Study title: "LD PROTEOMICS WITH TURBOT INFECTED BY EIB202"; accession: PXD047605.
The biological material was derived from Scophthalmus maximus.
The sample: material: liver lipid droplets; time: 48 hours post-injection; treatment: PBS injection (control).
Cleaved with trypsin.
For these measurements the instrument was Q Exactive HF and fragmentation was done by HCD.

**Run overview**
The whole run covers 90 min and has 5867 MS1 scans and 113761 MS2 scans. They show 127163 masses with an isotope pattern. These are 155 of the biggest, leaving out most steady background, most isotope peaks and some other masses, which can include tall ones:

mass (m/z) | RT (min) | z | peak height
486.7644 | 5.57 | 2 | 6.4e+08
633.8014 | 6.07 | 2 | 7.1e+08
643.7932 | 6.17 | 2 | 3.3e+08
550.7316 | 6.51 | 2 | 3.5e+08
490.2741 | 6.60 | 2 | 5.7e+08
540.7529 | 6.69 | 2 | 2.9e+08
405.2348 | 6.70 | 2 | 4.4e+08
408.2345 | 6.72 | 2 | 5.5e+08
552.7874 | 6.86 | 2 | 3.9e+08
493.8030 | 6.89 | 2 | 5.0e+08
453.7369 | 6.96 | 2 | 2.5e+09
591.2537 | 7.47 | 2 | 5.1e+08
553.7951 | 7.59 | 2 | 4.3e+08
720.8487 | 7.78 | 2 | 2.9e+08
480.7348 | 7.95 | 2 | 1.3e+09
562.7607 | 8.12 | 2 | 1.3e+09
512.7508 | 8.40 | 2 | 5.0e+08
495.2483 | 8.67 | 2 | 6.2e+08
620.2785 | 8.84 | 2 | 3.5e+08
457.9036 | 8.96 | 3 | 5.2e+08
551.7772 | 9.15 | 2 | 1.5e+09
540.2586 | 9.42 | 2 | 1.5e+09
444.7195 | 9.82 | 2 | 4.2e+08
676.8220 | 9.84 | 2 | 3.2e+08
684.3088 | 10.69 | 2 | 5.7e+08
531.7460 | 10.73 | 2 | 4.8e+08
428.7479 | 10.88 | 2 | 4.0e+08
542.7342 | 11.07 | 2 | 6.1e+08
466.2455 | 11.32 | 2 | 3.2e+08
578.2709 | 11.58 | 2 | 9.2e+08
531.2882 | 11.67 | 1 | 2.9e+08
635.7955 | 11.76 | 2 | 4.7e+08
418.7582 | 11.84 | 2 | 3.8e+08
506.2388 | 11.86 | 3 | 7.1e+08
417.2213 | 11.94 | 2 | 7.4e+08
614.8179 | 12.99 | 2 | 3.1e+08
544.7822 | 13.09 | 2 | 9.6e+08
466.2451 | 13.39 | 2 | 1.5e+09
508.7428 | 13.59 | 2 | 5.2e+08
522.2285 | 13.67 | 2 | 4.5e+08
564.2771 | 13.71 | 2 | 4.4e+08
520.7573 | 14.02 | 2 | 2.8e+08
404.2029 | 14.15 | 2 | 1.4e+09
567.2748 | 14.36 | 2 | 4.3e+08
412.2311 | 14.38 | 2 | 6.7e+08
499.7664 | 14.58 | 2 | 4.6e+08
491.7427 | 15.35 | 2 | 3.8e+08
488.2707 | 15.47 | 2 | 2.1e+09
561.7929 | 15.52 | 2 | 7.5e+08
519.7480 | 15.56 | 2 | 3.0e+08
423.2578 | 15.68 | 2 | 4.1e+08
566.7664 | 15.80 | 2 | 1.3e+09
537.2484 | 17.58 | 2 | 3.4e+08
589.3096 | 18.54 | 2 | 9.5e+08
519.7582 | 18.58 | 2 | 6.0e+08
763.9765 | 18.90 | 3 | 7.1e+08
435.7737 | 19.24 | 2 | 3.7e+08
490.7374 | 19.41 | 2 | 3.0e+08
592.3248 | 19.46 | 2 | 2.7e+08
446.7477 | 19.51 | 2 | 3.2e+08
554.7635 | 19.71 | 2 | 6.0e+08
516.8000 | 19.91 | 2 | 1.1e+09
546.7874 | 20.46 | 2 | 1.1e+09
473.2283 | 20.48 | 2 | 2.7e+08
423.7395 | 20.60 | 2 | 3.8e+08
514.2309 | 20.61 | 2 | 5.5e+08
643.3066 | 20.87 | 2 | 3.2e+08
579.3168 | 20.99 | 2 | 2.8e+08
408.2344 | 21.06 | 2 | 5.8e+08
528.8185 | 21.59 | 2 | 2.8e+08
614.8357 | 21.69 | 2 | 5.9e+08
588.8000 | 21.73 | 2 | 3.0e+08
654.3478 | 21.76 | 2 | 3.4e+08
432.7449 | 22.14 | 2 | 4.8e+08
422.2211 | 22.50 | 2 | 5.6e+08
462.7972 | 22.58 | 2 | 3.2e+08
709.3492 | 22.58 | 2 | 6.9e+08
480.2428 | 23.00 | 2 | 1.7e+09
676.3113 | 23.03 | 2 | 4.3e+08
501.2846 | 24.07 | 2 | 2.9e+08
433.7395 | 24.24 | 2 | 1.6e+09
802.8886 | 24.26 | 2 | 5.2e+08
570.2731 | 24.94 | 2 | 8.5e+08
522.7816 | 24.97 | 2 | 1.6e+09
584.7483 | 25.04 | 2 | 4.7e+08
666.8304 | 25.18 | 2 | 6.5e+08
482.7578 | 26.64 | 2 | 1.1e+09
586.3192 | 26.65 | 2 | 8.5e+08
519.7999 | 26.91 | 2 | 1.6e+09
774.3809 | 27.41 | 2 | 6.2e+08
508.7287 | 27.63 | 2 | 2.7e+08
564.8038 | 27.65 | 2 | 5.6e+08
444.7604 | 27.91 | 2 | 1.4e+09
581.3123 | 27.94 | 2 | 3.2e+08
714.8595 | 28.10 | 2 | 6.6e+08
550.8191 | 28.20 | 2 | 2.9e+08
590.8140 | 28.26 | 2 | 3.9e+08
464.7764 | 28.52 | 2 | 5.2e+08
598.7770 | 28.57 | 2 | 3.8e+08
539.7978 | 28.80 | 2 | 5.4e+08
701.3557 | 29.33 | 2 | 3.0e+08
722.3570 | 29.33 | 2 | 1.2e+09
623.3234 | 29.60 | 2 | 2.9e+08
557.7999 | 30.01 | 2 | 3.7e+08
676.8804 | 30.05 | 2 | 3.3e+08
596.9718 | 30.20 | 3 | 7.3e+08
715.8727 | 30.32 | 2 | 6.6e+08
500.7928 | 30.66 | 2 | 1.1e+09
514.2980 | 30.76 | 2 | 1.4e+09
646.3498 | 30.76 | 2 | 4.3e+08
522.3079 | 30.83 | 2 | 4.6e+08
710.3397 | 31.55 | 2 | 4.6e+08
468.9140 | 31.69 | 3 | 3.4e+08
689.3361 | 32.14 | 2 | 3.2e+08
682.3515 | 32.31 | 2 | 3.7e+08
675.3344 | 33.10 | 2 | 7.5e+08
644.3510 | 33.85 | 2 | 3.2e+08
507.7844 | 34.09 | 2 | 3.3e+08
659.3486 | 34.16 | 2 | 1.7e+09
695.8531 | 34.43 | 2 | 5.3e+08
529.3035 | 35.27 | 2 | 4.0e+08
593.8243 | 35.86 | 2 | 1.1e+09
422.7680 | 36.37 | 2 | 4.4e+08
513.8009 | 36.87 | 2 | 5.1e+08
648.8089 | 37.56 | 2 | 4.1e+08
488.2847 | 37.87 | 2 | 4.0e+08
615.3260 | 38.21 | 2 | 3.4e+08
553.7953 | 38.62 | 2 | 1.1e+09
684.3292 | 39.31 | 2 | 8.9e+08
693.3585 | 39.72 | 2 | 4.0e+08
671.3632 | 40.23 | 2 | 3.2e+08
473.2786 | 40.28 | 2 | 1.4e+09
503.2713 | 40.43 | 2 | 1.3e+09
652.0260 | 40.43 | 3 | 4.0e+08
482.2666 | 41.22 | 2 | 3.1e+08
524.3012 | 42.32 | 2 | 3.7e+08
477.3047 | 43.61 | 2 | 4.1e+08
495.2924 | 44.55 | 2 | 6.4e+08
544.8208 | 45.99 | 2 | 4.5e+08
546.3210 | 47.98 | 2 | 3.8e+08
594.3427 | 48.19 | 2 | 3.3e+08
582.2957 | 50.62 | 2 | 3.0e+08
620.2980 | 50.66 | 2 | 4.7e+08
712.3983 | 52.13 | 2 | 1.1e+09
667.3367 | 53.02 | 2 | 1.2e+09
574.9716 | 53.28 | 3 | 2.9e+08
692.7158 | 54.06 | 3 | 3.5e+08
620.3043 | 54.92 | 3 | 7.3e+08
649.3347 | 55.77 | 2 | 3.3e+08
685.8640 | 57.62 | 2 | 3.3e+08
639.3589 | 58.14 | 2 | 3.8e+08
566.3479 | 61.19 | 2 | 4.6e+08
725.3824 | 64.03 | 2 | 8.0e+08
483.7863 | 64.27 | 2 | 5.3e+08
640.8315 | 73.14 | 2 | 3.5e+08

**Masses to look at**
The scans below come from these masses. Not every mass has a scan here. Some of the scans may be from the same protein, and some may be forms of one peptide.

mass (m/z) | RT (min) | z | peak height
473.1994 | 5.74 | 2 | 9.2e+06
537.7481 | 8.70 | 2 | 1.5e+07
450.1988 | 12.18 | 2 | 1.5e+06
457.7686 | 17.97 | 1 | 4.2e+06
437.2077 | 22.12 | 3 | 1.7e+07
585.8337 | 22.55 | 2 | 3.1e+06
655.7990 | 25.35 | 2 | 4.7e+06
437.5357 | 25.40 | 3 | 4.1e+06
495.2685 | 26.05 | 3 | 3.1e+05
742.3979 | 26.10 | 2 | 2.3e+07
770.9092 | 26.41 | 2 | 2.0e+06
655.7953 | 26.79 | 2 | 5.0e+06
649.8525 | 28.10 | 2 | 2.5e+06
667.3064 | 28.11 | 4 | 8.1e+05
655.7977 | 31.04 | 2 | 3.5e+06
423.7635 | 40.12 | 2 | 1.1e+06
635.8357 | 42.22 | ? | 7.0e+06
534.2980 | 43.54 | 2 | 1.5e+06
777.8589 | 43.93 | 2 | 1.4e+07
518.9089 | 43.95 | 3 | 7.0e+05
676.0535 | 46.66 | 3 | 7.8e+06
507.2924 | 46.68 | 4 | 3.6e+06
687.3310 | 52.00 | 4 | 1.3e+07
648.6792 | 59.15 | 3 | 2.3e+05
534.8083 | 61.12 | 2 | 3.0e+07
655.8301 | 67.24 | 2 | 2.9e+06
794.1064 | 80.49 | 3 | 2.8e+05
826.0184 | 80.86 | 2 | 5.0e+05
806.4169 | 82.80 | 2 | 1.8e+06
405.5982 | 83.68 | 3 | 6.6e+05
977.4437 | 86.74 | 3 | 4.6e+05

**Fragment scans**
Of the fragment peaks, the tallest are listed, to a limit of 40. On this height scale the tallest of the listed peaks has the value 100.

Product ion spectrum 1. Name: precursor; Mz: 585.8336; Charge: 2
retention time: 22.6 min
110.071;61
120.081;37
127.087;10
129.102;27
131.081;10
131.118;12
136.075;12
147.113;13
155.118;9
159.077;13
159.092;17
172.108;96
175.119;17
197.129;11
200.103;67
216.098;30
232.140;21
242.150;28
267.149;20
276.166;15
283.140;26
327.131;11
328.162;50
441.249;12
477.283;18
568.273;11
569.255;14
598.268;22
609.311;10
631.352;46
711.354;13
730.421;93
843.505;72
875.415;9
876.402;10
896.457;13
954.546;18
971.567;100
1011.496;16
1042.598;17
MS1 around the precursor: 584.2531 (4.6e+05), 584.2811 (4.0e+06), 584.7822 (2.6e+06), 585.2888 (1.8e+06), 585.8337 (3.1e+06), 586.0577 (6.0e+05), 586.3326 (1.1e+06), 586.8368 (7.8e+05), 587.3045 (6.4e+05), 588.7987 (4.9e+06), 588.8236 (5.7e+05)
Peptide candidates:
1. QAQLQLDRAK [moderate, 80%]
Matched peaks: 147.11 y1+, 730.42 y6+, 843.51 y7+, 971.57 y8+, 1042.60 y9+, 200.10 b2+, 328.16 b3+, 441.25 b4+, 129.10 y1-H2O+, 954.55 y8-NH3+, 477.28 y8-H2O++, 172.11 a2+, 242.15 internal-QL

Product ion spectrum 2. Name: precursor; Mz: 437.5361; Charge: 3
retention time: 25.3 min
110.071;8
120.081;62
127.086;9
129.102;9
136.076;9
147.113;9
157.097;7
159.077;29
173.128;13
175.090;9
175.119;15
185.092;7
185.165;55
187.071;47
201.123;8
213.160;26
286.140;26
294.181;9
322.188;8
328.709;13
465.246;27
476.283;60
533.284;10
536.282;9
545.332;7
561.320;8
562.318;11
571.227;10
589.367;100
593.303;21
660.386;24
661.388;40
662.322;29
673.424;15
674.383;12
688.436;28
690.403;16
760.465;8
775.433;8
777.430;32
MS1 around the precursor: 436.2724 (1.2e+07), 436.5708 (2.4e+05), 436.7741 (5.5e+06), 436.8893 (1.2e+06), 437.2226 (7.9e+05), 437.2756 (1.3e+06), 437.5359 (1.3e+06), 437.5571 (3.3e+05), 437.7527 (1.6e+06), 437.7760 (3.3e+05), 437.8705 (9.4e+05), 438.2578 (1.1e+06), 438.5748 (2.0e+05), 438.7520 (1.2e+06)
Peptide candidates:
1. N[Deamidated]NHFGFGAGNFK [low, 45%]
2. NN[Deamidated]HFGFGAGNFK [low, 45%]
The peaks do not settle the modification site.
Matched peaks, assuming the first: 147.11 y1+, 294.18 y2+, 465.25 y4+, 536.28 y5+, 593.30 y6+, 571.23 b5+, 129.10 y1-H2O+, 110.07 imm(H), 120.08 imm(F)

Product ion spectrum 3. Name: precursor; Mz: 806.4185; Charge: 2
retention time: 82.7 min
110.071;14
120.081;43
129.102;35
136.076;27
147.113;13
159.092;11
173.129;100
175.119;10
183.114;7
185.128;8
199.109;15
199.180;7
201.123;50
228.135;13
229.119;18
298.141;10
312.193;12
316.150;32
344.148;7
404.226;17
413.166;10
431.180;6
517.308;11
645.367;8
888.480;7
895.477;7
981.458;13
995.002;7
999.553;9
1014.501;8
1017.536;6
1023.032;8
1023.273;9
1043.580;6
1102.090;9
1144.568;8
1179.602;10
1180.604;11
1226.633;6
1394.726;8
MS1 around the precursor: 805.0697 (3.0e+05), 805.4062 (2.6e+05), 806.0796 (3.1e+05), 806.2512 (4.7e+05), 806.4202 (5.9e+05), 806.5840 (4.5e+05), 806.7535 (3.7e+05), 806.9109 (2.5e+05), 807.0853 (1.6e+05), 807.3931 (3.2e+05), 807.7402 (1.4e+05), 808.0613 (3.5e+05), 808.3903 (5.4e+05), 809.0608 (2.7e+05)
Peptide candidates: none found

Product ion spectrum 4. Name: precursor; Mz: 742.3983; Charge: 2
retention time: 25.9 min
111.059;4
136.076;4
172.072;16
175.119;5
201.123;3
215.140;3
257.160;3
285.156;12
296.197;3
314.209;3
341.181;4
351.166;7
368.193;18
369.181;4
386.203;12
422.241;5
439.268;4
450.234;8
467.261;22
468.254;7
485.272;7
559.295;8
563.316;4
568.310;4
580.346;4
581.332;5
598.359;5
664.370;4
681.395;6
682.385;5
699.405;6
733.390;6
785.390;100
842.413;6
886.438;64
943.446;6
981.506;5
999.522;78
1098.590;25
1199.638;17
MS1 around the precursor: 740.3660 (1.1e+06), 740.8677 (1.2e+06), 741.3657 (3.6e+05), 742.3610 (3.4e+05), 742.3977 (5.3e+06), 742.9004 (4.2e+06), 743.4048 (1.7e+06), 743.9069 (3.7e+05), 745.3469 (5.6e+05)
Peptide candidates:
1. GNLTVLTPEGQAQR [very high, 99%]
Matched peaks: 175.12 y1+, 559.30 y5+, 785.39 y7+, 886.44 y8+, 999.52 y9+, 1098.59 y10+, 1199.64 y11+, 172.07 b2+, 285.16 b3+, 386.20 b4+, 485.27 b5+, 598.36 b6+, 699.41 b7+, 981.51 y9-H2O+, 368.19 b4-H2O+, 369.18 b4-NH3+, 467.26 b5-H2O+, 580.35 b6-H2O+, 581.33 b6-NH3+, 681.40 b7-H2O+, 257.16 a3+, 733.39 precursor-H2O++, 201.12 internal-TV, 215.14 internal-LT, 296.20 internal-LTV-H2O, 314.21 internal-LTV

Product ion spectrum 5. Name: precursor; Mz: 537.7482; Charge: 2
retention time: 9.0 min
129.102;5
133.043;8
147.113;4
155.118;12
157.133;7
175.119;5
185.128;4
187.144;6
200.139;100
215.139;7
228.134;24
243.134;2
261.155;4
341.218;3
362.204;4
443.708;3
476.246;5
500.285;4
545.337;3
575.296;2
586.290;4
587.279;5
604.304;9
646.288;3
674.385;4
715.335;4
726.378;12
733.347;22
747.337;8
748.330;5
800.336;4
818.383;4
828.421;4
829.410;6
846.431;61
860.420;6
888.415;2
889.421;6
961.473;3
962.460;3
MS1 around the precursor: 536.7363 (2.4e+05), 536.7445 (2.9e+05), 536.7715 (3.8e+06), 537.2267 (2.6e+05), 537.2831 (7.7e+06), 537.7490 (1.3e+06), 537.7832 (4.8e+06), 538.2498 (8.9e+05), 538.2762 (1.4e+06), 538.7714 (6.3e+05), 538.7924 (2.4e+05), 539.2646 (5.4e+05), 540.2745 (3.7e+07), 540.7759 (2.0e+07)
Peptide candidates:
1. TSC[Carbamidomethyl]PEPLDR [high, 90%]
Matched peaks: 175.12 y1+, 500.29 y4+, 726.38 y6+, 443.71 y7++, 133.04 imm(C(cam))

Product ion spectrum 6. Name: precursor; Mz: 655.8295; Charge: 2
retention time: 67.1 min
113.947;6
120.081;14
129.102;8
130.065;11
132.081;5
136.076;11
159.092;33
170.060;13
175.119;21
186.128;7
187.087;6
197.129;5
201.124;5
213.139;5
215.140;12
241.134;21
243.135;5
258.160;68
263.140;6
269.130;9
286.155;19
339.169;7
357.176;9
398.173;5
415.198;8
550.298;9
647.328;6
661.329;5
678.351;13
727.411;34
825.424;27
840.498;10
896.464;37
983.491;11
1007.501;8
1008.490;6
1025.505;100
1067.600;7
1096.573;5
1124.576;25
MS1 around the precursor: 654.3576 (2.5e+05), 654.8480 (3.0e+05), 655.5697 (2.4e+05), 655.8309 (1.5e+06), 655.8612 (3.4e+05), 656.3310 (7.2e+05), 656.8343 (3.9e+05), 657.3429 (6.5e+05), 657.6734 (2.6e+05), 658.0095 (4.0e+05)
Peptide candidates:
1. WVEAFQLFDR [very high, 99%]
Matched peaks: 175.12 y1+, 550.30 y4+, 678.35 y5+, 825.42 y6+, 896.46 y7+, 1025.51 y8+, 1124.58 y9+, 286.16 b2+, 415.20 b3+, 661.33 y5-NH3+, 1007.50 y8-H2O+, 258.16 a2+, 120.08 imm(F), 159.09 imm(W)

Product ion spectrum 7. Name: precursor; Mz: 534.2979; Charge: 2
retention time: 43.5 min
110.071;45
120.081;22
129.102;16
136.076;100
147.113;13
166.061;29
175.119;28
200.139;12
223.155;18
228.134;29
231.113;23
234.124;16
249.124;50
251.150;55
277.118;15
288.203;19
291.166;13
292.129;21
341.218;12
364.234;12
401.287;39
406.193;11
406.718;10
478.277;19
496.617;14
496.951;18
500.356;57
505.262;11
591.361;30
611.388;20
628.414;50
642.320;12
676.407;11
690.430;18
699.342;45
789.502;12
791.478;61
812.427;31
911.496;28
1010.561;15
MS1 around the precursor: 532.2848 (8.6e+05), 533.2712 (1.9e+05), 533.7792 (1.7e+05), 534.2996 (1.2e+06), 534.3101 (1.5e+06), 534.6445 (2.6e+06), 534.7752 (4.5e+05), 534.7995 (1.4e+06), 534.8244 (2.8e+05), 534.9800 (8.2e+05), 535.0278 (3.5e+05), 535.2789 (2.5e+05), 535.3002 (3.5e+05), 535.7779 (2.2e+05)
Peptide candidates:
1. EFYQVIIR [very high, 99%]
Matched peaks: 175.12 y1+, 288.20 y2+, 401.29 y3+, 500.36 y4+, 628.41 y5+, 791.48 y6+, 277.12 b2+, 611.39 y5-NH3+, 249.12 a2+, 200.14 internal-QV-CO, 228.13 internal-QV, 292.13 internal-YQ, 341.22 internal-QVI, 120.08 imm(F), 136.08 imm(Y)

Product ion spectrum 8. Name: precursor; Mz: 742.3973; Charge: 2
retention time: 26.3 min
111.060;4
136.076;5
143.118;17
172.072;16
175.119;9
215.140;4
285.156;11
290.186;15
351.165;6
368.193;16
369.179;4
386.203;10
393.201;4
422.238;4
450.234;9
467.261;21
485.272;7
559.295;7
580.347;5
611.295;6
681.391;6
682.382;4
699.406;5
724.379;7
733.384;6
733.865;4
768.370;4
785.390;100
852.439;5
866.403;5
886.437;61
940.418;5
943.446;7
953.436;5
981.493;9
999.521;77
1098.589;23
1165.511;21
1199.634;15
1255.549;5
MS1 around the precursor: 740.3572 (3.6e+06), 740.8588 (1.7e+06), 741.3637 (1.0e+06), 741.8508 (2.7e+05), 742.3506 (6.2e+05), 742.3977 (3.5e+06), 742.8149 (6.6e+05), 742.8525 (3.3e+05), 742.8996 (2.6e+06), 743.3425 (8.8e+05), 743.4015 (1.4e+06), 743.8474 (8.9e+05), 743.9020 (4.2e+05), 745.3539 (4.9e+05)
The same precursor as scan 4 and at about the same time. The peaks in common include scan 4's b7+, y1+, y5+, y7+, y8+, y9+, y10+ and y11+.
Peptide candidates:
1. GNLTVLTPEGQAQR [very high, 99%]
Matched peaks: 175.12 y1+, 559.30 y5+, 785.39 y7+, 393.20 y7++, 886.44 y8+, 999.52 y9+, 1098.59 y10+, 1199.63 y11+, 172.07 b2+, 285.16 b3+, 386.20 b4+, 485.27 b5+, 699.41 b7+, 768.37 y7-NH3+, 368.19 b4-H2O+, 369.18 b4-NH3+, 467.26 b5-H2O+, 580.35 b6-H2O+, 681.39 b7-H2O+, 682.38 b7-NH3+, 215.14 internal-LT

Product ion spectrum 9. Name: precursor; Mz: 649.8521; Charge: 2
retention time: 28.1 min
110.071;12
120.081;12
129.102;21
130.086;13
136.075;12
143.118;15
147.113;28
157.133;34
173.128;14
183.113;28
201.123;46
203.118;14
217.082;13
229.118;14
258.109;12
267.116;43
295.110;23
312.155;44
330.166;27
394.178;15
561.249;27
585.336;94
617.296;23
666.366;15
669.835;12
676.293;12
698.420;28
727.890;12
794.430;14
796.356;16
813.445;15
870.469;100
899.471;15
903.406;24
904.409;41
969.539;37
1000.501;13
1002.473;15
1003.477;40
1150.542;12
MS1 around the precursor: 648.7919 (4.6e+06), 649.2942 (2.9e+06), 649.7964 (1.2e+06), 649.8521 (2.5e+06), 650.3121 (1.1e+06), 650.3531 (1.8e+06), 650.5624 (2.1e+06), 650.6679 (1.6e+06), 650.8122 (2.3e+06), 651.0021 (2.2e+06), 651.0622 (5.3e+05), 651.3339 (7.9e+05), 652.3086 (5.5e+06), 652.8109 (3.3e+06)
Peptide candidates:
1. LSEVGDLPGANVK [very high, 99%]
Matched peaks: 147.11 y1+, 585.34 y6+, 698.42 y7+, 813.45 y8+, 870.47 y9+, 969.54 y10+, 201.12 b2+, 330.17 b3+, 129.10 y1-H2O+, 130.09 y1-NH3+, 183.11 b2-H2O+, 312.16 b3-H2O+, 173.13 a2+, 217.08 internal-SE, 229.12 internal-EV
Likely interfering peptide: M[Oxidation]FVDLNPDSDK (2+), giving 295.11 b2+, 394.18 b3+, 561.25 y5+, 903.41 y8+, 1002.47 y9+

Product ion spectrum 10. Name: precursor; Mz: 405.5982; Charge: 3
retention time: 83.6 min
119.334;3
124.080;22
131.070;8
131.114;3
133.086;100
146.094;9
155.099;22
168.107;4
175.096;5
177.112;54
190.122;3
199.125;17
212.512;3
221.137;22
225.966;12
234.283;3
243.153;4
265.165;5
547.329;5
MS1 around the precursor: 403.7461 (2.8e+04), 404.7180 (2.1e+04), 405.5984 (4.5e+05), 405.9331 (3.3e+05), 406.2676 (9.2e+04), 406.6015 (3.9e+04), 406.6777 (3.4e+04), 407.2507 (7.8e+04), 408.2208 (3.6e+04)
Peptide candidates: not identified

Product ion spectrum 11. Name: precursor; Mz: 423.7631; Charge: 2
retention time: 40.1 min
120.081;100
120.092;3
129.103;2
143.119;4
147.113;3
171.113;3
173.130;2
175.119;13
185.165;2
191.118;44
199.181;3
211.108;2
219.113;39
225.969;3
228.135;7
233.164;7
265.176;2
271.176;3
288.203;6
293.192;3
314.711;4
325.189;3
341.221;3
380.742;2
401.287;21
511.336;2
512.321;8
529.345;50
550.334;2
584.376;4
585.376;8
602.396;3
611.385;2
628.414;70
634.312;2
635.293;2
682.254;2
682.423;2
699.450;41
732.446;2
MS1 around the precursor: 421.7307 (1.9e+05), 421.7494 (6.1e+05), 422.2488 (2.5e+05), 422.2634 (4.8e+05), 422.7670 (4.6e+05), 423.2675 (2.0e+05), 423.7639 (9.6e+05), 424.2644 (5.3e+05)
Peptide candidates:
1. FAVQLLR [low, 50%]
2. FAVQLIR [low, 50%]
The sequence fits with Ile and with Leu.
Matched peaks, assuming the first: 175.12 y1+, 288.20 y2+, 401.29 y3+, 529.35 y4+, 265.18 y4++, 628.41 y5+, 314.71 y5++, 699.45 y6+, 219.11 b2+, 271.18 y2-NH3+, 511.34 y4-H2O+, 512.32 y4-NH3+, 611.39 y5-NH3+, 682.42 y6-NH3+, 191.12 a2+, 143.12 internal-AV-CO, 171.11 internal-AV, 228.14 internal-VQ, 341.22 internal-VQL, 120.08 imm(F)

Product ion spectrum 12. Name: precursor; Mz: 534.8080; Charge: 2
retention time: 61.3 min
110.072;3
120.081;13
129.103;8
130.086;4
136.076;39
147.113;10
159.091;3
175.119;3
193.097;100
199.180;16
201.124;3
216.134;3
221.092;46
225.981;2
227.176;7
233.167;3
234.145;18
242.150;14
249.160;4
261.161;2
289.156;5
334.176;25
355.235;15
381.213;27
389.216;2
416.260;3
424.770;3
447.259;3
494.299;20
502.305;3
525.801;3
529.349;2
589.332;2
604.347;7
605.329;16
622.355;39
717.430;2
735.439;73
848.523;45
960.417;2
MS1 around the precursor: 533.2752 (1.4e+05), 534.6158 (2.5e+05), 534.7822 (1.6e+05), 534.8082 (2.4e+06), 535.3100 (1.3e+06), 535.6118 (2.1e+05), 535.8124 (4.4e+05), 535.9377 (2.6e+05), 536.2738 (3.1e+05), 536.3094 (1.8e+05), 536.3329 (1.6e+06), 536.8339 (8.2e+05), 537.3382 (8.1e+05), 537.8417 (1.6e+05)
Peptide candidates:
1. GYLLQIFSK [very high, 99%]
Matched peaks: 147.11 y1+, 234.15 y2+, 381.21 y3+, 494.30 y4+, 622.36 y5+, 735.44 y6+, 848.52 y7+, 424.77 y7++, 221.09 b2+, 334.18 b3+, 447.26 b4+, 129.10 y1-H2O+, 130.09 y1-NH3+, 216.13 y2-H2O+, 604.35 y5-H2O+, 605.33 y5-NH3+, 717.43 y6-H2O+, 193.10 a2+, 525.80 precursor-H2O++, 199.18 internal-LL-CO, 227.18 internal-LL, 233.17 internal-IF-CO, 242.15 internal-LQ, 261.16 internal-IF, 355.24 internal-LLQ, 389.22 internal-QIF, 502.31 internal-LQIF, 120.08 imm(F), 136.08 imm(Y)

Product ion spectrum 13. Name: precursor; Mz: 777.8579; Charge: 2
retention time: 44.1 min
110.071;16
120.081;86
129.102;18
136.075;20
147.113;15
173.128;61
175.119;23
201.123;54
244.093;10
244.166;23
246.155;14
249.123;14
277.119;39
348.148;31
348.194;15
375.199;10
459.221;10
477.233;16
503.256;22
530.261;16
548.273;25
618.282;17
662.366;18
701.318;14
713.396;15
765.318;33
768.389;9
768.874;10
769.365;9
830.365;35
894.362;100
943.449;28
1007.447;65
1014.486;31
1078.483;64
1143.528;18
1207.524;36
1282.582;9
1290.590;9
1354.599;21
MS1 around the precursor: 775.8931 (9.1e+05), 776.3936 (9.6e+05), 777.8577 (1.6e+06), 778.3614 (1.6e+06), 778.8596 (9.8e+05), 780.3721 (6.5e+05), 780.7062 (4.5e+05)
Peptide candidates:
1. SLFEAIEM[Oxidation]DQEAR [very high, 99%]
Matched peaks: 175.12 y1+, 246.16 y2+, 375.20 y3+, 503.26 y4+, 618.28 y5+, 765.32 y6+, 894.36 y7+, 1007.45 y8+, 1078.48 y9+, 1207.52 y10+, 1354.60 y11+, 201.12 b2+, 348.19 b3+, 477.23 b4+, 548.27 b5+, 701.32 y6-CH4SO+, 830.37 y7-CH4SO+, 943.45 y8-CH4SO+, 1014.49 y9-CH4SO+, 1143.53 y10-CH4SO+, 1290.59 y11-CH4SO+, 459.22 b4-H2O+, 530.26 b5-H2O+, 173.13 a2+, 244.09 internal-DQ, 249.12 internal-FE-CO, 277.12 internal-FE, 120.08 imm(F)

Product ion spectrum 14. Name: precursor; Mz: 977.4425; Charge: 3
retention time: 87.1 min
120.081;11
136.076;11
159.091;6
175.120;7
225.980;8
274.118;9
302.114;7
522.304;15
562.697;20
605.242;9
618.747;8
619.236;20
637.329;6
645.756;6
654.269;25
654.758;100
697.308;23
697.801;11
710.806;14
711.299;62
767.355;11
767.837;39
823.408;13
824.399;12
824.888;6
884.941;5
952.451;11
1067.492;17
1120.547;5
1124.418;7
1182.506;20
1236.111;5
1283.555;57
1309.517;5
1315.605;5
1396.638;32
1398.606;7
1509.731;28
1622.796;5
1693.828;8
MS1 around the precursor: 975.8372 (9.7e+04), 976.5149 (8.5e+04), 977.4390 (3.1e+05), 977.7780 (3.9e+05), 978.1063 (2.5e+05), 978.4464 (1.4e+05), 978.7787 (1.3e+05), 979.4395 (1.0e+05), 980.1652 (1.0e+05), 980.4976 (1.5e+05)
Peptide candidates: unknown

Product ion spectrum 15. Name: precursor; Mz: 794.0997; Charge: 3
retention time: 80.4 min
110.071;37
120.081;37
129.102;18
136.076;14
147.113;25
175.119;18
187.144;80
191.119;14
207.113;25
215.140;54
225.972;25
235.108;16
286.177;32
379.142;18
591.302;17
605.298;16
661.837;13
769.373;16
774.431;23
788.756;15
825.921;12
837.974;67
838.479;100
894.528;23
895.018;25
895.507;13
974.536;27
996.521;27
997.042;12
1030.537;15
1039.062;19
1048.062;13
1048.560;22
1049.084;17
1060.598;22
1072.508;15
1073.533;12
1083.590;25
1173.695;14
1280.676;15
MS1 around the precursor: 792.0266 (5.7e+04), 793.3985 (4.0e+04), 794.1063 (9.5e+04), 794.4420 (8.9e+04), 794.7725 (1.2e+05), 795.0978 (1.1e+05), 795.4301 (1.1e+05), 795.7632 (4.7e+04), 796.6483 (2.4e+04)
Peptide candidates:
1. TLAFC[Carbamidomethyl]LPLLAHLQQPANLGFR [high, 90%]
Matched peaks: 175.12 y1+, 774.43 y7+, 1030.54 y9+, 1280.68 y11+, 837.97 y15++, 894.53 y16++, 974.54 y17++, 1048.06 y18++, 1083.59 y19++, 215.14 b2+, 286.18 b3+, 187.14 a2+, 379.14 internal-AFC[Carbamidomethyl], 110.07 imm(H), 120.08 imm(F), 838.48 y15++ M+1, 1048.56 y18++ M+1

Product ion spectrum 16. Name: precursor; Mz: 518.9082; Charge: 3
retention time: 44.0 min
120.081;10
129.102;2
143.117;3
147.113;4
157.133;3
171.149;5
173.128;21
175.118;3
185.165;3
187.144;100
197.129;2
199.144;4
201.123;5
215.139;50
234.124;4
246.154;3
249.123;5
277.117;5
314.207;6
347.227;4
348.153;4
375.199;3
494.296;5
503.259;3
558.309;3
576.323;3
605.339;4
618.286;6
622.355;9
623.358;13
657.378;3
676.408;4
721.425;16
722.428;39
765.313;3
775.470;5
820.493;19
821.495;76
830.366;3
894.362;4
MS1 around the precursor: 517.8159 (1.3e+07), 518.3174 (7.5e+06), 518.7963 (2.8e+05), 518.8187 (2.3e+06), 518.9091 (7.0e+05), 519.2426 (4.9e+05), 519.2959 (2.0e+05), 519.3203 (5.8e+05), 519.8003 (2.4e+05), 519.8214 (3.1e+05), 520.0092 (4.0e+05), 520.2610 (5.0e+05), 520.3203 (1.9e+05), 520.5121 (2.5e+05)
Same neutral mass as scan 13, in a different charge state and at about the same time. Shared peaks include scan 13's b2+, y1+, y2+, y3+, y4+, y5+, y6+ and y7+.
Peptide candidates:
1. SLFEAIEM[Oxidation]DQEAR [high, 90%]
Matched peaks: 175.12 y1+, 246.15 y2+, 375.20 y3+, 503.26 y4+, 618.29 y5+, 765.31 y6+, 894.36 y7+, 201.12 b2+, 830.37 y7-CH4SO+, 173.13 a2+, 120.08 imm(F)
Likely interfering peptide: TLVVQFTVK (2+), giving 147.11 y1+, 215.14 b2+, 314.21 b3+, 347.23 y3+, 494.30 y4+, 622.36 y5+, 721.43 y6+, 820.49 y7+

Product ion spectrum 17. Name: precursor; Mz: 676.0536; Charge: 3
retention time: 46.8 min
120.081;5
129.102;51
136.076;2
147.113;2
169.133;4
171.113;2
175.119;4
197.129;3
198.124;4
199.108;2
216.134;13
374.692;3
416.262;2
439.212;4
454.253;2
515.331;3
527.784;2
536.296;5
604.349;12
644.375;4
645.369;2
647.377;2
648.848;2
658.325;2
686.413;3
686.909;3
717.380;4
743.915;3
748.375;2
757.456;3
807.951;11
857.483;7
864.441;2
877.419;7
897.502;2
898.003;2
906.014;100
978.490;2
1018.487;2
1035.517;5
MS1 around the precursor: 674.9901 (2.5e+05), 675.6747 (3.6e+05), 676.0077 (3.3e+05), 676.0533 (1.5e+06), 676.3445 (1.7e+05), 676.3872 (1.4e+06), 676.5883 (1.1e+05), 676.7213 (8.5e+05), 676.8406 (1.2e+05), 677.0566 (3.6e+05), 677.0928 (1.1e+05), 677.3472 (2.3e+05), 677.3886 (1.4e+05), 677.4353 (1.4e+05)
Peptide candidates:
1. SKPVQDRPTLFLEVIQR [very high, 99%]
Matched peaks: 175.12 y1+, 416.26 y3+, 515.33 y4+, 644.38 y5+, 757.46 y6+, 686.41 y11++, 743.92 y12++, 807.95 y13++, 857.48 y14++, 906.01 y15++, 216.13 b2+, 897.50 y15-NH3++, 198.12 b2-H2O+, 199.11 b2-NH3+, 169.13 internal-PV-CO, 197.13 internal-PV, 120.08 imm(F), 686.91 y11++ M+1, 898.00 y15-NH3++ M+1

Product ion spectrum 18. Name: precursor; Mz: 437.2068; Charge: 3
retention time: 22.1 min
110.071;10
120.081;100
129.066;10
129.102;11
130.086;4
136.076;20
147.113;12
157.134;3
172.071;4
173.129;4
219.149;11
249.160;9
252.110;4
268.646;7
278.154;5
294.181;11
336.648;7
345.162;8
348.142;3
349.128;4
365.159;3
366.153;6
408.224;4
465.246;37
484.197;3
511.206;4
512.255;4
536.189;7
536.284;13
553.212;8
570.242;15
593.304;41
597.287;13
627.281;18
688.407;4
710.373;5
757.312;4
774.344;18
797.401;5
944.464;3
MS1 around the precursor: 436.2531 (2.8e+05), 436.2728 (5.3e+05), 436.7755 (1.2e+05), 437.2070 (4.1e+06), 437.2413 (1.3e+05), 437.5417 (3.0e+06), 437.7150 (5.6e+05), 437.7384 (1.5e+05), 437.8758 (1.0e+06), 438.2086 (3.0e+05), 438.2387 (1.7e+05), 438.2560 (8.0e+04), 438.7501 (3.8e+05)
Peptide candidates:
1. NNHFGFGAGNFK [very high, 99%]
Matched peaks: 147.11 y1+, 294.18 y2+, 408.22 y3+, 465.25 y4+, 536.28 y5+, 268.65 y5++, 593.30 y6+, 797.40 y8+, 944.46 y9+, 366.15 b3+, 570.24 b5+, 129.10 y1-H2O+, 130.09 y1-NH3+, 348.14 b3-H2O+, 349.13 b3-NH3+, 553.21 b5-NH3+, 757.31 b7-NH3+, 129.07 internal-GA, 172.07 internal-GN, 252.11 internal-NH, 110.07 imm(H), 120.08 imm(F)

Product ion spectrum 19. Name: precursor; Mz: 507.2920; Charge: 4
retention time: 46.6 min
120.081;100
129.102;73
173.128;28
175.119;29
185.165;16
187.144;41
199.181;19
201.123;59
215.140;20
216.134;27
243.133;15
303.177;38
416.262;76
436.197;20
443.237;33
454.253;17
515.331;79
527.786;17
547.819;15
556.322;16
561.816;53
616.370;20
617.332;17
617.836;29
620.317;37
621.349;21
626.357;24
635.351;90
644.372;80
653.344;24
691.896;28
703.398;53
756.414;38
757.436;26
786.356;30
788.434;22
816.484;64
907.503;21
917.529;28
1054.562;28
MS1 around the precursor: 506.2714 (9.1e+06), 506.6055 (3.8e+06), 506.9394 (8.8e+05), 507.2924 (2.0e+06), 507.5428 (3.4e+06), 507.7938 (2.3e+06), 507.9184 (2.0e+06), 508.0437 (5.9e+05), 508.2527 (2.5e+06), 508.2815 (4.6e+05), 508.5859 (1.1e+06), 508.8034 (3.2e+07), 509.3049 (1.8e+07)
The same neutral mass as scan 17, in a different charge state and at about the same time. Shared peaks include that scan's b2+, y1+, y3+, y4+ and y5+.
Peptide candidates:
1. SKPVQDRPTLFLEVIQR [very high, 99%]
Matched peaks: 175.12 y1+, 303.18 y2+, 416.26 y3+, 515.33 y4+, 644.37 y5+, 216.13 b2+, 561.82 b10++, 635.35 b11++, 691.90 b12++, 756.41 b13++, 626.36 y5-H2O+, 187.14 internal-TL-CO, 215.14 internal-TL, 243.13 internal-LE, 120.08 imm(F)

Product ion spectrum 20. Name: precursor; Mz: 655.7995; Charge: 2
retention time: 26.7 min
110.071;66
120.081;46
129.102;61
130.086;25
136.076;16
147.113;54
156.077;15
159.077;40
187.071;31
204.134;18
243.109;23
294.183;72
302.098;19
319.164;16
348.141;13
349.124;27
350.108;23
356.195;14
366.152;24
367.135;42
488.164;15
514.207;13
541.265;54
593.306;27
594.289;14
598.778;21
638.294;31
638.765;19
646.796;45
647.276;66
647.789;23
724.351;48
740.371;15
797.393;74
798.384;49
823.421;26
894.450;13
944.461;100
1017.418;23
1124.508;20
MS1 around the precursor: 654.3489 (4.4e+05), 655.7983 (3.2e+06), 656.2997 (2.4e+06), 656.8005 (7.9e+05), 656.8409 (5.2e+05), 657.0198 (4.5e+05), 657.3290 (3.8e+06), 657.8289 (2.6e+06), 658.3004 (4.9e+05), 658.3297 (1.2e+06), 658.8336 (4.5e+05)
Relative to scan 18, this peptide measures about 0.99 Da heavier. The peaks in common include that scan's y1+, y2+, y6+, y8+ and y9+. Shifted by that mass: scan 18's b3+ to 367.14.
Peptide candidates:
1. NN[Deamidated]HFGFGAGNFK [moderate, 80%]
2. N[Deamidated]NHFGFGAGNFK [very low, 15%]
The peaks do not settle the modification site.
Matched peaks, assuming the first: 147.11 y1+, 294.18 y2+, 593.31 y6+, 740.37 y7+, 797.39 y8+, 944.46 y9+, 541.27 y10++, 598.78 y11++, 367.14 b3+, 514.21 b4+, 1017.42 b10+, 129.10 y1-H2O+, 130.09 y1-NH3+, 349.12 b3-H2O+, 350.11 b3-NH3+, 646.80 precursor-H2O++, 243.11 internal-AGN, 110.07 imm(H), 120.08 imm(F)

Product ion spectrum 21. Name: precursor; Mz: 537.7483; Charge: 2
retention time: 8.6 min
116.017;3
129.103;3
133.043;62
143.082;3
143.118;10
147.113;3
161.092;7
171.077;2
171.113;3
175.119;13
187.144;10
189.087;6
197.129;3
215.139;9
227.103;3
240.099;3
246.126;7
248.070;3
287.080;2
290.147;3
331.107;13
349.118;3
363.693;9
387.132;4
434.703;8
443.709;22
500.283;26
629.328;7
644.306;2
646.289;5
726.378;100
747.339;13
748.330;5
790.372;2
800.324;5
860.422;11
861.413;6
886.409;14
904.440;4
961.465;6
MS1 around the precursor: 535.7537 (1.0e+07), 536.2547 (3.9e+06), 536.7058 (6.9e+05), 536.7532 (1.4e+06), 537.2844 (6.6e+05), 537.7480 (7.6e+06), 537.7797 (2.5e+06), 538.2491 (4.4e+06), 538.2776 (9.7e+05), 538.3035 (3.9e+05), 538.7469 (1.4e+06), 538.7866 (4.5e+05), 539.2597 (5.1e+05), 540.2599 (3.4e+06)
The same precursor as scan 5 and at about the same time. Shared peaks include scan 5's y1+, y4+, y6+ and y7++.
Peptide candidates:
1. TSC[Carbamidomethyl]PEPLDR [very high, 99%]
Matched peaks: 175.12 y1+, 290.15 y2+, 500.28 y4+, 629.33 y5+, 726.38 y6+, 363.69 y6++, 886.41 y7+, 443.71 y7++, 189.09 b2+, 349.12 b3+, 434.70 y7-H2O++, 171.08 b2-H2O+, 331.11 b3-H2O+, 161.09 a2+, 227.10 internal-PE, 248.07 internal-SC[Carbamidomethyl], 387.13 internal-C[Carbamidomethyl]PE, 133.04 imm(C(cam))

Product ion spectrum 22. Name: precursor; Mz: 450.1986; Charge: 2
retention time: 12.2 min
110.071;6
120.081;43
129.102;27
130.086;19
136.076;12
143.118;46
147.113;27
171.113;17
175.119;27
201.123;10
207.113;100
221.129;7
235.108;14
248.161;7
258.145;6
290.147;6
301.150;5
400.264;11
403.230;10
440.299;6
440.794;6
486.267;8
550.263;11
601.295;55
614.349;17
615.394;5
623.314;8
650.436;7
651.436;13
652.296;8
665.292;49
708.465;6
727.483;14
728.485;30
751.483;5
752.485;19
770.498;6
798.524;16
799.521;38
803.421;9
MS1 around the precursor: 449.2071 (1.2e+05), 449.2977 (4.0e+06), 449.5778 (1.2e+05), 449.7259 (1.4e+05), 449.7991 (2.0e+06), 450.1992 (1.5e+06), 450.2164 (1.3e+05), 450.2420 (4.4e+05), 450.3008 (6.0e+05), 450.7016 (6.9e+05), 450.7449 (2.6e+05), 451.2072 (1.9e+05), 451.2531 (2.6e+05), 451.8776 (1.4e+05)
Peptide candidates:
1. SFDM[Oxidation]IDR [very high, 98%]
Matched peaks: 175.12 y1+, 290.15 y2+, 403.23 y3+, 550.26 y4+, 665.29 y5+, 235.11 b2+, 486.27 y4-CH4SO+, 601.30 y5-CH4SO+, 207.11 a2+, 120.08 imm(F)

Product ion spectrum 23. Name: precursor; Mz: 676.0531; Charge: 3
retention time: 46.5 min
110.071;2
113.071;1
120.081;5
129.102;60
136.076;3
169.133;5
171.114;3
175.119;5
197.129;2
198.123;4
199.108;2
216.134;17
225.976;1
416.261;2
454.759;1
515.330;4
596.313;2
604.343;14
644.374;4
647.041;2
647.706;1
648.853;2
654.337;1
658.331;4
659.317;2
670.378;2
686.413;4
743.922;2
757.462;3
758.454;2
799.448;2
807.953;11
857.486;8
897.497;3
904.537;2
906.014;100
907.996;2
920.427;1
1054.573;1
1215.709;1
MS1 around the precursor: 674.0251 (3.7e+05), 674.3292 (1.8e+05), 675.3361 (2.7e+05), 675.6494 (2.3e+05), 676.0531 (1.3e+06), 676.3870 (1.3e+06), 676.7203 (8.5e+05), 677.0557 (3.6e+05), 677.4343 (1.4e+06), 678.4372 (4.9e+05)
The same neutral mass as scan 19, in a different charge state and at about the same time. The peaks in common include scan 19's b2+, y1+, y3+, y4+ and y5+.
Peptide candidates:
1. SKPVQDRPTLFLEVIQR [very high, 99%]
Matched peaks: 175.12 y1+, 416.26 y3+, 515.33 y4+, 644.37 y5+, 757.46 y6+, 1215.71 y10+, 686.41 y11++, 743.92 y12++, 807.95 y13++, 857.49 y14++, 906.01 y15++, 604.34 y15+++, 647.04 y16+++, 216.13 b2+, 897.50 y15-NH3++, 198.12 b2-H2O+, 199.11 b2-NH3+, 670.38 precursor-NH3+++, 169.13 internal-PV-CO, 197.13 internal-PV, 596.31 internal-PVQDR, 120.08 imm(F)

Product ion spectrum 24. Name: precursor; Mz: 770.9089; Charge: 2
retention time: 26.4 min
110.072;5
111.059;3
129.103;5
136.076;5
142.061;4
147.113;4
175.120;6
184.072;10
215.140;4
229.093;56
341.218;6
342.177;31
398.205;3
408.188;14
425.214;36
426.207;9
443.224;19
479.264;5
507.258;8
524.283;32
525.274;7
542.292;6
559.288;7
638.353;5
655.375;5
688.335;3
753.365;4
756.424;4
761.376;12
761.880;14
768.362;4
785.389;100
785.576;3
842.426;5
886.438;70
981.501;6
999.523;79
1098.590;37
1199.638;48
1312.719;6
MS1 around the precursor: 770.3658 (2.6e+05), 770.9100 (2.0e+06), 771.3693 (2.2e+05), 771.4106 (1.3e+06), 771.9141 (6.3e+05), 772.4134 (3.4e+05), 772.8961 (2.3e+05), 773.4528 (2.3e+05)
Compared with scan 4, this peptide measures about 57.02 Da heavier. Recurring here: scan 4's y1+, y5+, y7+, y8+, y9+, y10+ and y11+. Shifted by that mass: that scan's b2+ to 229.09, b3+ to 342.18, b4+ to 443.22, b5+ to 542.29, b6+ to 655.38.
Peptide candidates:
1. [Carbamidomethyl]-GNLTVLTPEGQAQR [moderate, 65%]
Matched peaks: 175.12 y1+, 559.29 y5+, 688.34 y6+, 785.39 y7+, 886.44 y8+, 999.52 y9+, 1098.59 y10+, 1199.64 y11+, 1312.72 y12+, 229.09 b2+, 342.18 b3+, 443.22 b4+, 542.29 b5+, 655.38 b6+, 756.42 b7+, 768.36 y7-NH3+, 981.50 y9-H2O+, 425.21 b4-H2O+, 524.28 b5-H2O+, 638.35 b6-NH3+, 215.14 internal-LT

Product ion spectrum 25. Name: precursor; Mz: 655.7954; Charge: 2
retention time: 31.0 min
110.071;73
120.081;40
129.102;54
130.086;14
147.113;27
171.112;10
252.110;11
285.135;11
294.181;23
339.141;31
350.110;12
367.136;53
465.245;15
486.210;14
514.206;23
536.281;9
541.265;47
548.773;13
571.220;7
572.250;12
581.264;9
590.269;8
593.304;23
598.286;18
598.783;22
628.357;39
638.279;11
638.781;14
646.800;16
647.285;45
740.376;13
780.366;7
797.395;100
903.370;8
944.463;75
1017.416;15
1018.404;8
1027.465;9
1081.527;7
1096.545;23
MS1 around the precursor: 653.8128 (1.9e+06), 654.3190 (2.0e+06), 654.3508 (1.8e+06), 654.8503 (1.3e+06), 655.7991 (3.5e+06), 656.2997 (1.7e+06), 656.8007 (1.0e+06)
Compared with scan 18, the neutral mass is about 0.98 Da heavier. The peaks in common include scan 18's y1+, y2+, y4+, y5+, y6+, y8+ and y9+. Moved by the same mass: scan 18's b3+ to 367.14.
Peptide candidates:
1. N[Deamidated]NHFGFGAGNFK [moderate, 70%]
2. NN[Deamidated]HFGFGAGNFK [very low, 15%]
The peaks do not settle the modification site.
Matched peaks, assuming the first: 147.11 y1+, 294.18 y2+, 465.25 y4+, 536.28 y5+, 593.30 y6+, 740.38 y7+, 797.40 y8+, 944.46 y9+, 1081.53 y10+, 541.27 y10++, 598.29 y11++, 367.14 b3+, 514.21 b4+, 903.37 b9+, 1017.42 b10+, 129.10 y1-H2O+, 130.09 y1-NH3+, 780.37 y8-NH3+, 350.11 b3-NH3+, 339.14 a3+, 486.21 a4+, 646.80 precursor-H2O++, 647.29 precursor-NH3++, 252.11 internal-NH, 285.14 internal-HF, 110.07 imm(H), 120.08 imm(F), 598.78 y11++ M+1

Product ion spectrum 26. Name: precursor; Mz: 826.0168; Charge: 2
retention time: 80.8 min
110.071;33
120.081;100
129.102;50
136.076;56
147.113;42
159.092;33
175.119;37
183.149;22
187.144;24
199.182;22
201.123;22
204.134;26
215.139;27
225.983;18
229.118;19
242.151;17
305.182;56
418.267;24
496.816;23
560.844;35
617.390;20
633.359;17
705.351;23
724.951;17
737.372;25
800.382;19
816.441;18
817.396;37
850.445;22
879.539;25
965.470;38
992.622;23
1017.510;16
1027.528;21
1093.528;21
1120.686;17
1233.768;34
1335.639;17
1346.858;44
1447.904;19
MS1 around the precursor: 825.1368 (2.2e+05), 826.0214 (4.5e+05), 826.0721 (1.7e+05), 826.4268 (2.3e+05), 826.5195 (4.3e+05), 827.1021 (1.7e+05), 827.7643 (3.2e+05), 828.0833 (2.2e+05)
Peptide candidates: none found

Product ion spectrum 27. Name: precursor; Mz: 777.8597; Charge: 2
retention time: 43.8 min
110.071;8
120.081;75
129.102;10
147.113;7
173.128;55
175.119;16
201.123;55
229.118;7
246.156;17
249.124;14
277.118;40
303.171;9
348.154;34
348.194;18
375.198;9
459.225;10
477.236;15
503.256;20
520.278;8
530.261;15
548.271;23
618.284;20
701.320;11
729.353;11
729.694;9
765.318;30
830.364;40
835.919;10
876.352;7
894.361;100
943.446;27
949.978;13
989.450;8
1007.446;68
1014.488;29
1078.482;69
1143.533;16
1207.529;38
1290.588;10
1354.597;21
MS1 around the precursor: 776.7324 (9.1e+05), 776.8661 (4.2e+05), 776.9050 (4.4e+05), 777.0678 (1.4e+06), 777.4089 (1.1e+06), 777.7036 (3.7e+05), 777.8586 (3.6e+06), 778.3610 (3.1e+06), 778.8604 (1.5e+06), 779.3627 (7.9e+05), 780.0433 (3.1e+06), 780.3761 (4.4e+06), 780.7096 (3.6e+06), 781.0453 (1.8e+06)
Same neutral mass as scan 16, at another charge and at about the same time. Recurring here: scan 16's b2+, y1+, y2+, y3+, y4+, y5+, y6+ and y7+.
Peptide candidates:
1. SLFEAIEM[Oxidation]DQEAR [very high, 99%]
Matched peaks: 175.12 y1+, 246.16 y2+, 375.20 y3+, 503.26 y4+, 618.28 y5+, 765.32 y6+, 894.36 y7+, 1007.45 y8+, 1078.48 y9+, 1207.53 y10+, 1354.60 y11+, 201.12 b2+, 348.19 b3+, 477.24 b4+, 548.27 b5+, 701.32 y6-CH4SO+, 830.36 y7-CH4SO+, 876.35 y7-H2O+, 943.45 y8-CH4SO+, 1014.49 y9-CH4SO+, 1143.53 y10-CH4SO+, 1290.59 y11-CH4SO+, 459.23 b4-H2O+, 530.26 b5-H2O+, 173.13 a2+, 520.28 a5+, 249.12 internal-FE-CO, 277.12 internal-FE, 348.15 internal-FEA, 120.08 imm(F)

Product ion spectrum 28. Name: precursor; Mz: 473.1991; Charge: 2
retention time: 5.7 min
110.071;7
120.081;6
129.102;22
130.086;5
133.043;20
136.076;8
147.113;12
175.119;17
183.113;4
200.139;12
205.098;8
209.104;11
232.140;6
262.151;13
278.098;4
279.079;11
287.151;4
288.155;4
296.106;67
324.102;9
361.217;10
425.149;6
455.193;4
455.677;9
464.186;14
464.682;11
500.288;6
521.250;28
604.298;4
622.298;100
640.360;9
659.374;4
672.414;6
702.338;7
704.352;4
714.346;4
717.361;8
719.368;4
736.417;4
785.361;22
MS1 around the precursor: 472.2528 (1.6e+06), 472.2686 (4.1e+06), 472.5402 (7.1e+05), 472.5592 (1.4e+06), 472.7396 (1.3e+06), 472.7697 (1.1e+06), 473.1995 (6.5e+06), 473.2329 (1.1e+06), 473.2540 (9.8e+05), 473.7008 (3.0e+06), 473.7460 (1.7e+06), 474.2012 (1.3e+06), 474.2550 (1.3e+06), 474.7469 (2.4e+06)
Peptide candidates:
1. C[Carbamidomethyl]YTC[Carbamidomethyl]VSR [very high, 99%]
Matched peaks: 175.12 y1+, 262.15 y2+, 361.22 y3+, 521.25 y4+, 622.30 y5+, 785.36 y6+, 324.10 b2+, 425.15 b3+, 133.04 a1+, 296.11 a2+, 464.68 precursor-NH3++, 136.08 imm(Y)

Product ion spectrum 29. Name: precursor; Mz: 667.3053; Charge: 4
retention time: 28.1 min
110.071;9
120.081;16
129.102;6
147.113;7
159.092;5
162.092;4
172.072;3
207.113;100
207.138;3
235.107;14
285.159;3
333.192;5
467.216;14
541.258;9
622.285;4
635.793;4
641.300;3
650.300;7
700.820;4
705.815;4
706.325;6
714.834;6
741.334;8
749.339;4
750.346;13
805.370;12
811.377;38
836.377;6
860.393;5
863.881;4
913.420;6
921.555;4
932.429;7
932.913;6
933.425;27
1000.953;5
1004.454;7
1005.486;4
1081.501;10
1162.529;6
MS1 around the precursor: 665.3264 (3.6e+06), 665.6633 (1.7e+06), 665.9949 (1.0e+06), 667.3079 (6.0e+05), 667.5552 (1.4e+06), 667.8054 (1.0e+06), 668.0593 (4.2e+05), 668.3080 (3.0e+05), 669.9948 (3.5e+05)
Peptide candidates:
1. SFGNIFHHYYTHGTAPSC[Carbamidomethyl]QQWK [very high, 99%]
Matched peaks: 147.11 y1+, 333.19 y2+, 749.34 y5+, 836.38 y6+, 933.43 y7+, 467.22 y7++, 1004.45 y8+, 1162.53 y10+, 650.30 y11++, 700.82 y12++, 863.88 y14++, 1000.95 y16++, 811.38 y20+++, 860.39 y21+++, 235.11 b2+, 129.10 y1-H2O+, 641.30 y11-H2O++, 207.11 a2+, 172.07 internal-GN, 110.07 imm(H), 120.08 imm(F), 159.09 imm(W)

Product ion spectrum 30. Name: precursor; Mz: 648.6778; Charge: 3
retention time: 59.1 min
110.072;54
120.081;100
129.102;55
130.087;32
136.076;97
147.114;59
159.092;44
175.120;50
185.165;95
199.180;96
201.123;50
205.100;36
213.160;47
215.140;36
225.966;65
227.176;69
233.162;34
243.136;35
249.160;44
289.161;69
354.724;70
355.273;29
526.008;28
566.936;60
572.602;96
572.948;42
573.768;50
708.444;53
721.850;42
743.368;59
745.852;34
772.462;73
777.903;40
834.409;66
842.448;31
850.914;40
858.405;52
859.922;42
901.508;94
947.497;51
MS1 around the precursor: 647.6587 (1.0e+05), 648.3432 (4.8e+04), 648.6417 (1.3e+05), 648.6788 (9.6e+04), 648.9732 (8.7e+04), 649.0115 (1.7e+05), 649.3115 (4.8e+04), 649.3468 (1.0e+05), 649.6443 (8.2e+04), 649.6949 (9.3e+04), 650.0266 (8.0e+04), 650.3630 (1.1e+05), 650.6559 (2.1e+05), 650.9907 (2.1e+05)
Peptide candidates: no confident match

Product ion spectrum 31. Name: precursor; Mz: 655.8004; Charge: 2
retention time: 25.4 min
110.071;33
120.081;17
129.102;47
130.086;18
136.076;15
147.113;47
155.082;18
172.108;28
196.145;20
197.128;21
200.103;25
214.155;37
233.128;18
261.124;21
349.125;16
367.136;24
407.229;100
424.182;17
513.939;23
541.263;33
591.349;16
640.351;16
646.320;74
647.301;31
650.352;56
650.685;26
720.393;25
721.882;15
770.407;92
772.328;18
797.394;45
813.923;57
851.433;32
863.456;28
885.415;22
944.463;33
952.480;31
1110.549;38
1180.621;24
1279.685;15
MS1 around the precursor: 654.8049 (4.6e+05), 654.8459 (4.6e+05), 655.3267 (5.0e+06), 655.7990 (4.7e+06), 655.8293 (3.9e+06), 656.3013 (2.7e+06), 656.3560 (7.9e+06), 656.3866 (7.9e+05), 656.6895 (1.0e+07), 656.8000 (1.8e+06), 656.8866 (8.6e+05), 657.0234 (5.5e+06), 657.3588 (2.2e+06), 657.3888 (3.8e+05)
Compared with scan 18, this peptide measures about 0.99 Da heavier. Recurring here: that scan's y1+, y8+ and y9+. Shifted by that mass: that scan's b3+ to 367.14.
Peptide candidates:
1. NN[Deamidated]HFGFGAGNFK [low, 55%]
2. N[Deamidated]NHFGFGAGNFK [very low, 35%]
The peaks do not settle the modification site.
Matched peaks, assuming the first: 147.11 y1+, 797.39 y8+, 944.46 y9+, 541.26 y10++, 367.14 b3+, 129.10 y1-H2O+, 130.09 y1-NH3+, 349.13 b3-H2O+, 110.07 imm(H), 120.08 imm(F)

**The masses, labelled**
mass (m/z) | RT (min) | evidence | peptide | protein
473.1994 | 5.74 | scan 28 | C[Carbamidomethyl]YTC[Carbamidomethyl]VSR | UPAR/Ly6 domain-containing protein (A0A8D2ZX06)
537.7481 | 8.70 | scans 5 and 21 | TSC[Carbamidomethyl]PEPLDR | UPAR/Ly6 domain-containing protein (A0A8D2ZX06)
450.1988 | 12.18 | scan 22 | SFDM[Oxidation]IDR | Probable serine carboxypeptidase CPVL (A0A2U9AYH3)
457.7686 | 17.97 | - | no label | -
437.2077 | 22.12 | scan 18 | NNHFGFGAGNFK | 4-hydroxyphenylpyruvate dioxygenase (A0A6A4SSB7)
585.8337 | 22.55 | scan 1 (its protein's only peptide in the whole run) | QAQLQLDRAK (uncertain) | Voltage-dependent L-type calcium channel subunit beta-3 (A0A2U9C3I2), if the peptide is right (rests on one peptide)
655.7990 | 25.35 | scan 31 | NN[Deamidated]HFGFGAGNFK (site uncertain) | 4-hydroxyphenylpyruvate dioxygenase (A0A6A4SSB7)
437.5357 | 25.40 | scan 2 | N[Deamidated]NHFGFGAGNFK (site uncertain) | 4-hydroxyphenylpyruvate dioxygenase (A0A6A4SSB7)
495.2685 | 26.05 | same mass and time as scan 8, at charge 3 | GNLTVLTPEGQAQR | 4-hydroxyphenylpyruvate dioxygenase (A0A6A4SSB7)
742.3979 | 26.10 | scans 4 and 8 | GNLTVLTPEGQAQR | 4-hydroxyphenylpyruvate dioxygenase (A0A6A4SSB7)
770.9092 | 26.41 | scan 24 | [Carbamidomethyl]-GNLTVLTPEGQAQR (uncertain) | 4-hydroxyphenylpyruvate dioxygenase (A0A6A4SSB7), if the peptide is right
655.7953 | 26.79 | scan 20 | NN[Deamidated]HFGFGAGNFK (site uncertain) | 4-hydroxyphenylpyruvate dioxygenase (A0A6A4SSB7)
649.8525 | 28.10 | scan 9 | LSEVGDLPGANVK | Probable serine carboxypeptidase CPVL (A0A2U9AYH3)
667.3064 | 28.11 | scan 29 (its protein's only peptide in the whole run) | SFGNIFHHYYTHGTAPSC[Carbamidomethyl]QQWK | Synaptic plasticity regulator PANTS (A0A8D2ZZX8) (rests on one peptide)
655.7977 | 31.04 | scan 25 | N[Deamidated]NHFGFGAGNFK (site uncertain) | 4-hydroxyphenylpyruvate dioxygenase (A0A6A4SSB7)
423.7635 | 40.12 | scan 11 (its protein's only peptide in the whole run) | FAVQLLR (I or L uncertain) | Putative zinc finger protein 721-like (A0A2U9B6Q4) (rests on one peptide)
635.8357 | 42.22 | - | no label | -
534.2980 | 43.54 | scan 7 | EFYQVIIR | Probable serine carboxypeptidase CPVL (A0A2U9AYH3)
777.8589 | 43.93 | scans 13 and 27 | SLFEAIEM[Oxidation]DQEAR | 4-hydroxyphenylpyruvate dioxygenase (A0A6A4SSB7)
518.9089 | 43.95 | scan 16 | SLFEAIEM[Oxidation]DQEAR | 4-hydroxyphenylpyruvate dioxygenase (A0A6A4SSB7)
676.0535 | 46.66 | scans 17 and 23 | SKPVQDRPTLFLEVIQR | 4-hydroxyphenylpyruvate dioxygenase (A0A6A4SSB7)
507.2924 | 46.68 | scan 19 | SKPVQDRPTLFLEVIQR | 4-hydroxyphenylpyruvate dioxygenase (A0A6A4SSB7)
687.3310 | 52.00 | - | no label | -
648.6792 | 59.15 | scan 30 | no label | -
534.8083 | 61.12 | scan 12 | GYLLQIFSK | 4-hydroxyphenylpyruvate dioxygenase (A0A6A4SSB7)
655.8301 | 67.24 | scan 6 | WVEAFQLFDR | Probable serine carboxypeptidase CPVL (A0A2U9AYH3)
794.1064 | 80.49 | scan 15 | TLAFC[Carbamidomethyl]LPLLAHLQQPANLGFR | Probable ATP-dependent RNA helicase DDX52 (A0A6A4T5A5)
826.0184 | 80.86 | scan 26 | no label | -
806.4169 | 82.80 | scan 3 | no label | -
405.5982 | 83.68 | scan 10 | no label | -
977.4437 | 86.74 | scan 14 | no label | -

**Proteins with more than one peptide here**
- Scans 2, 4, 8, 12, 13, 16, 17, 18, 19, 20, 23, 25, 27 and 31: 5 peptides of 4-hydroxyphenylpyruvate dioxygenase (F2P81_008570, A0A6A4SSB7). These scans cover residues 359-421 of its 423 residues. Scan 24 may belong here too.
- Scans 5, 21 and 28: 2 peptides of UPAR/Ly6 domain-containing protein (A0A8D2ZX06). These scans cover residues 21-27 and 36-44 of its 101 residues.
- Scans 6, 7, 9 and 22: 4 peptides of Probable serine carboxypeptidase CPVL (F2P81_001837, A0A2U9AYH3). These scans cover residues 72-84, 296-305, 450-457 and 471-477 of its 485 residues.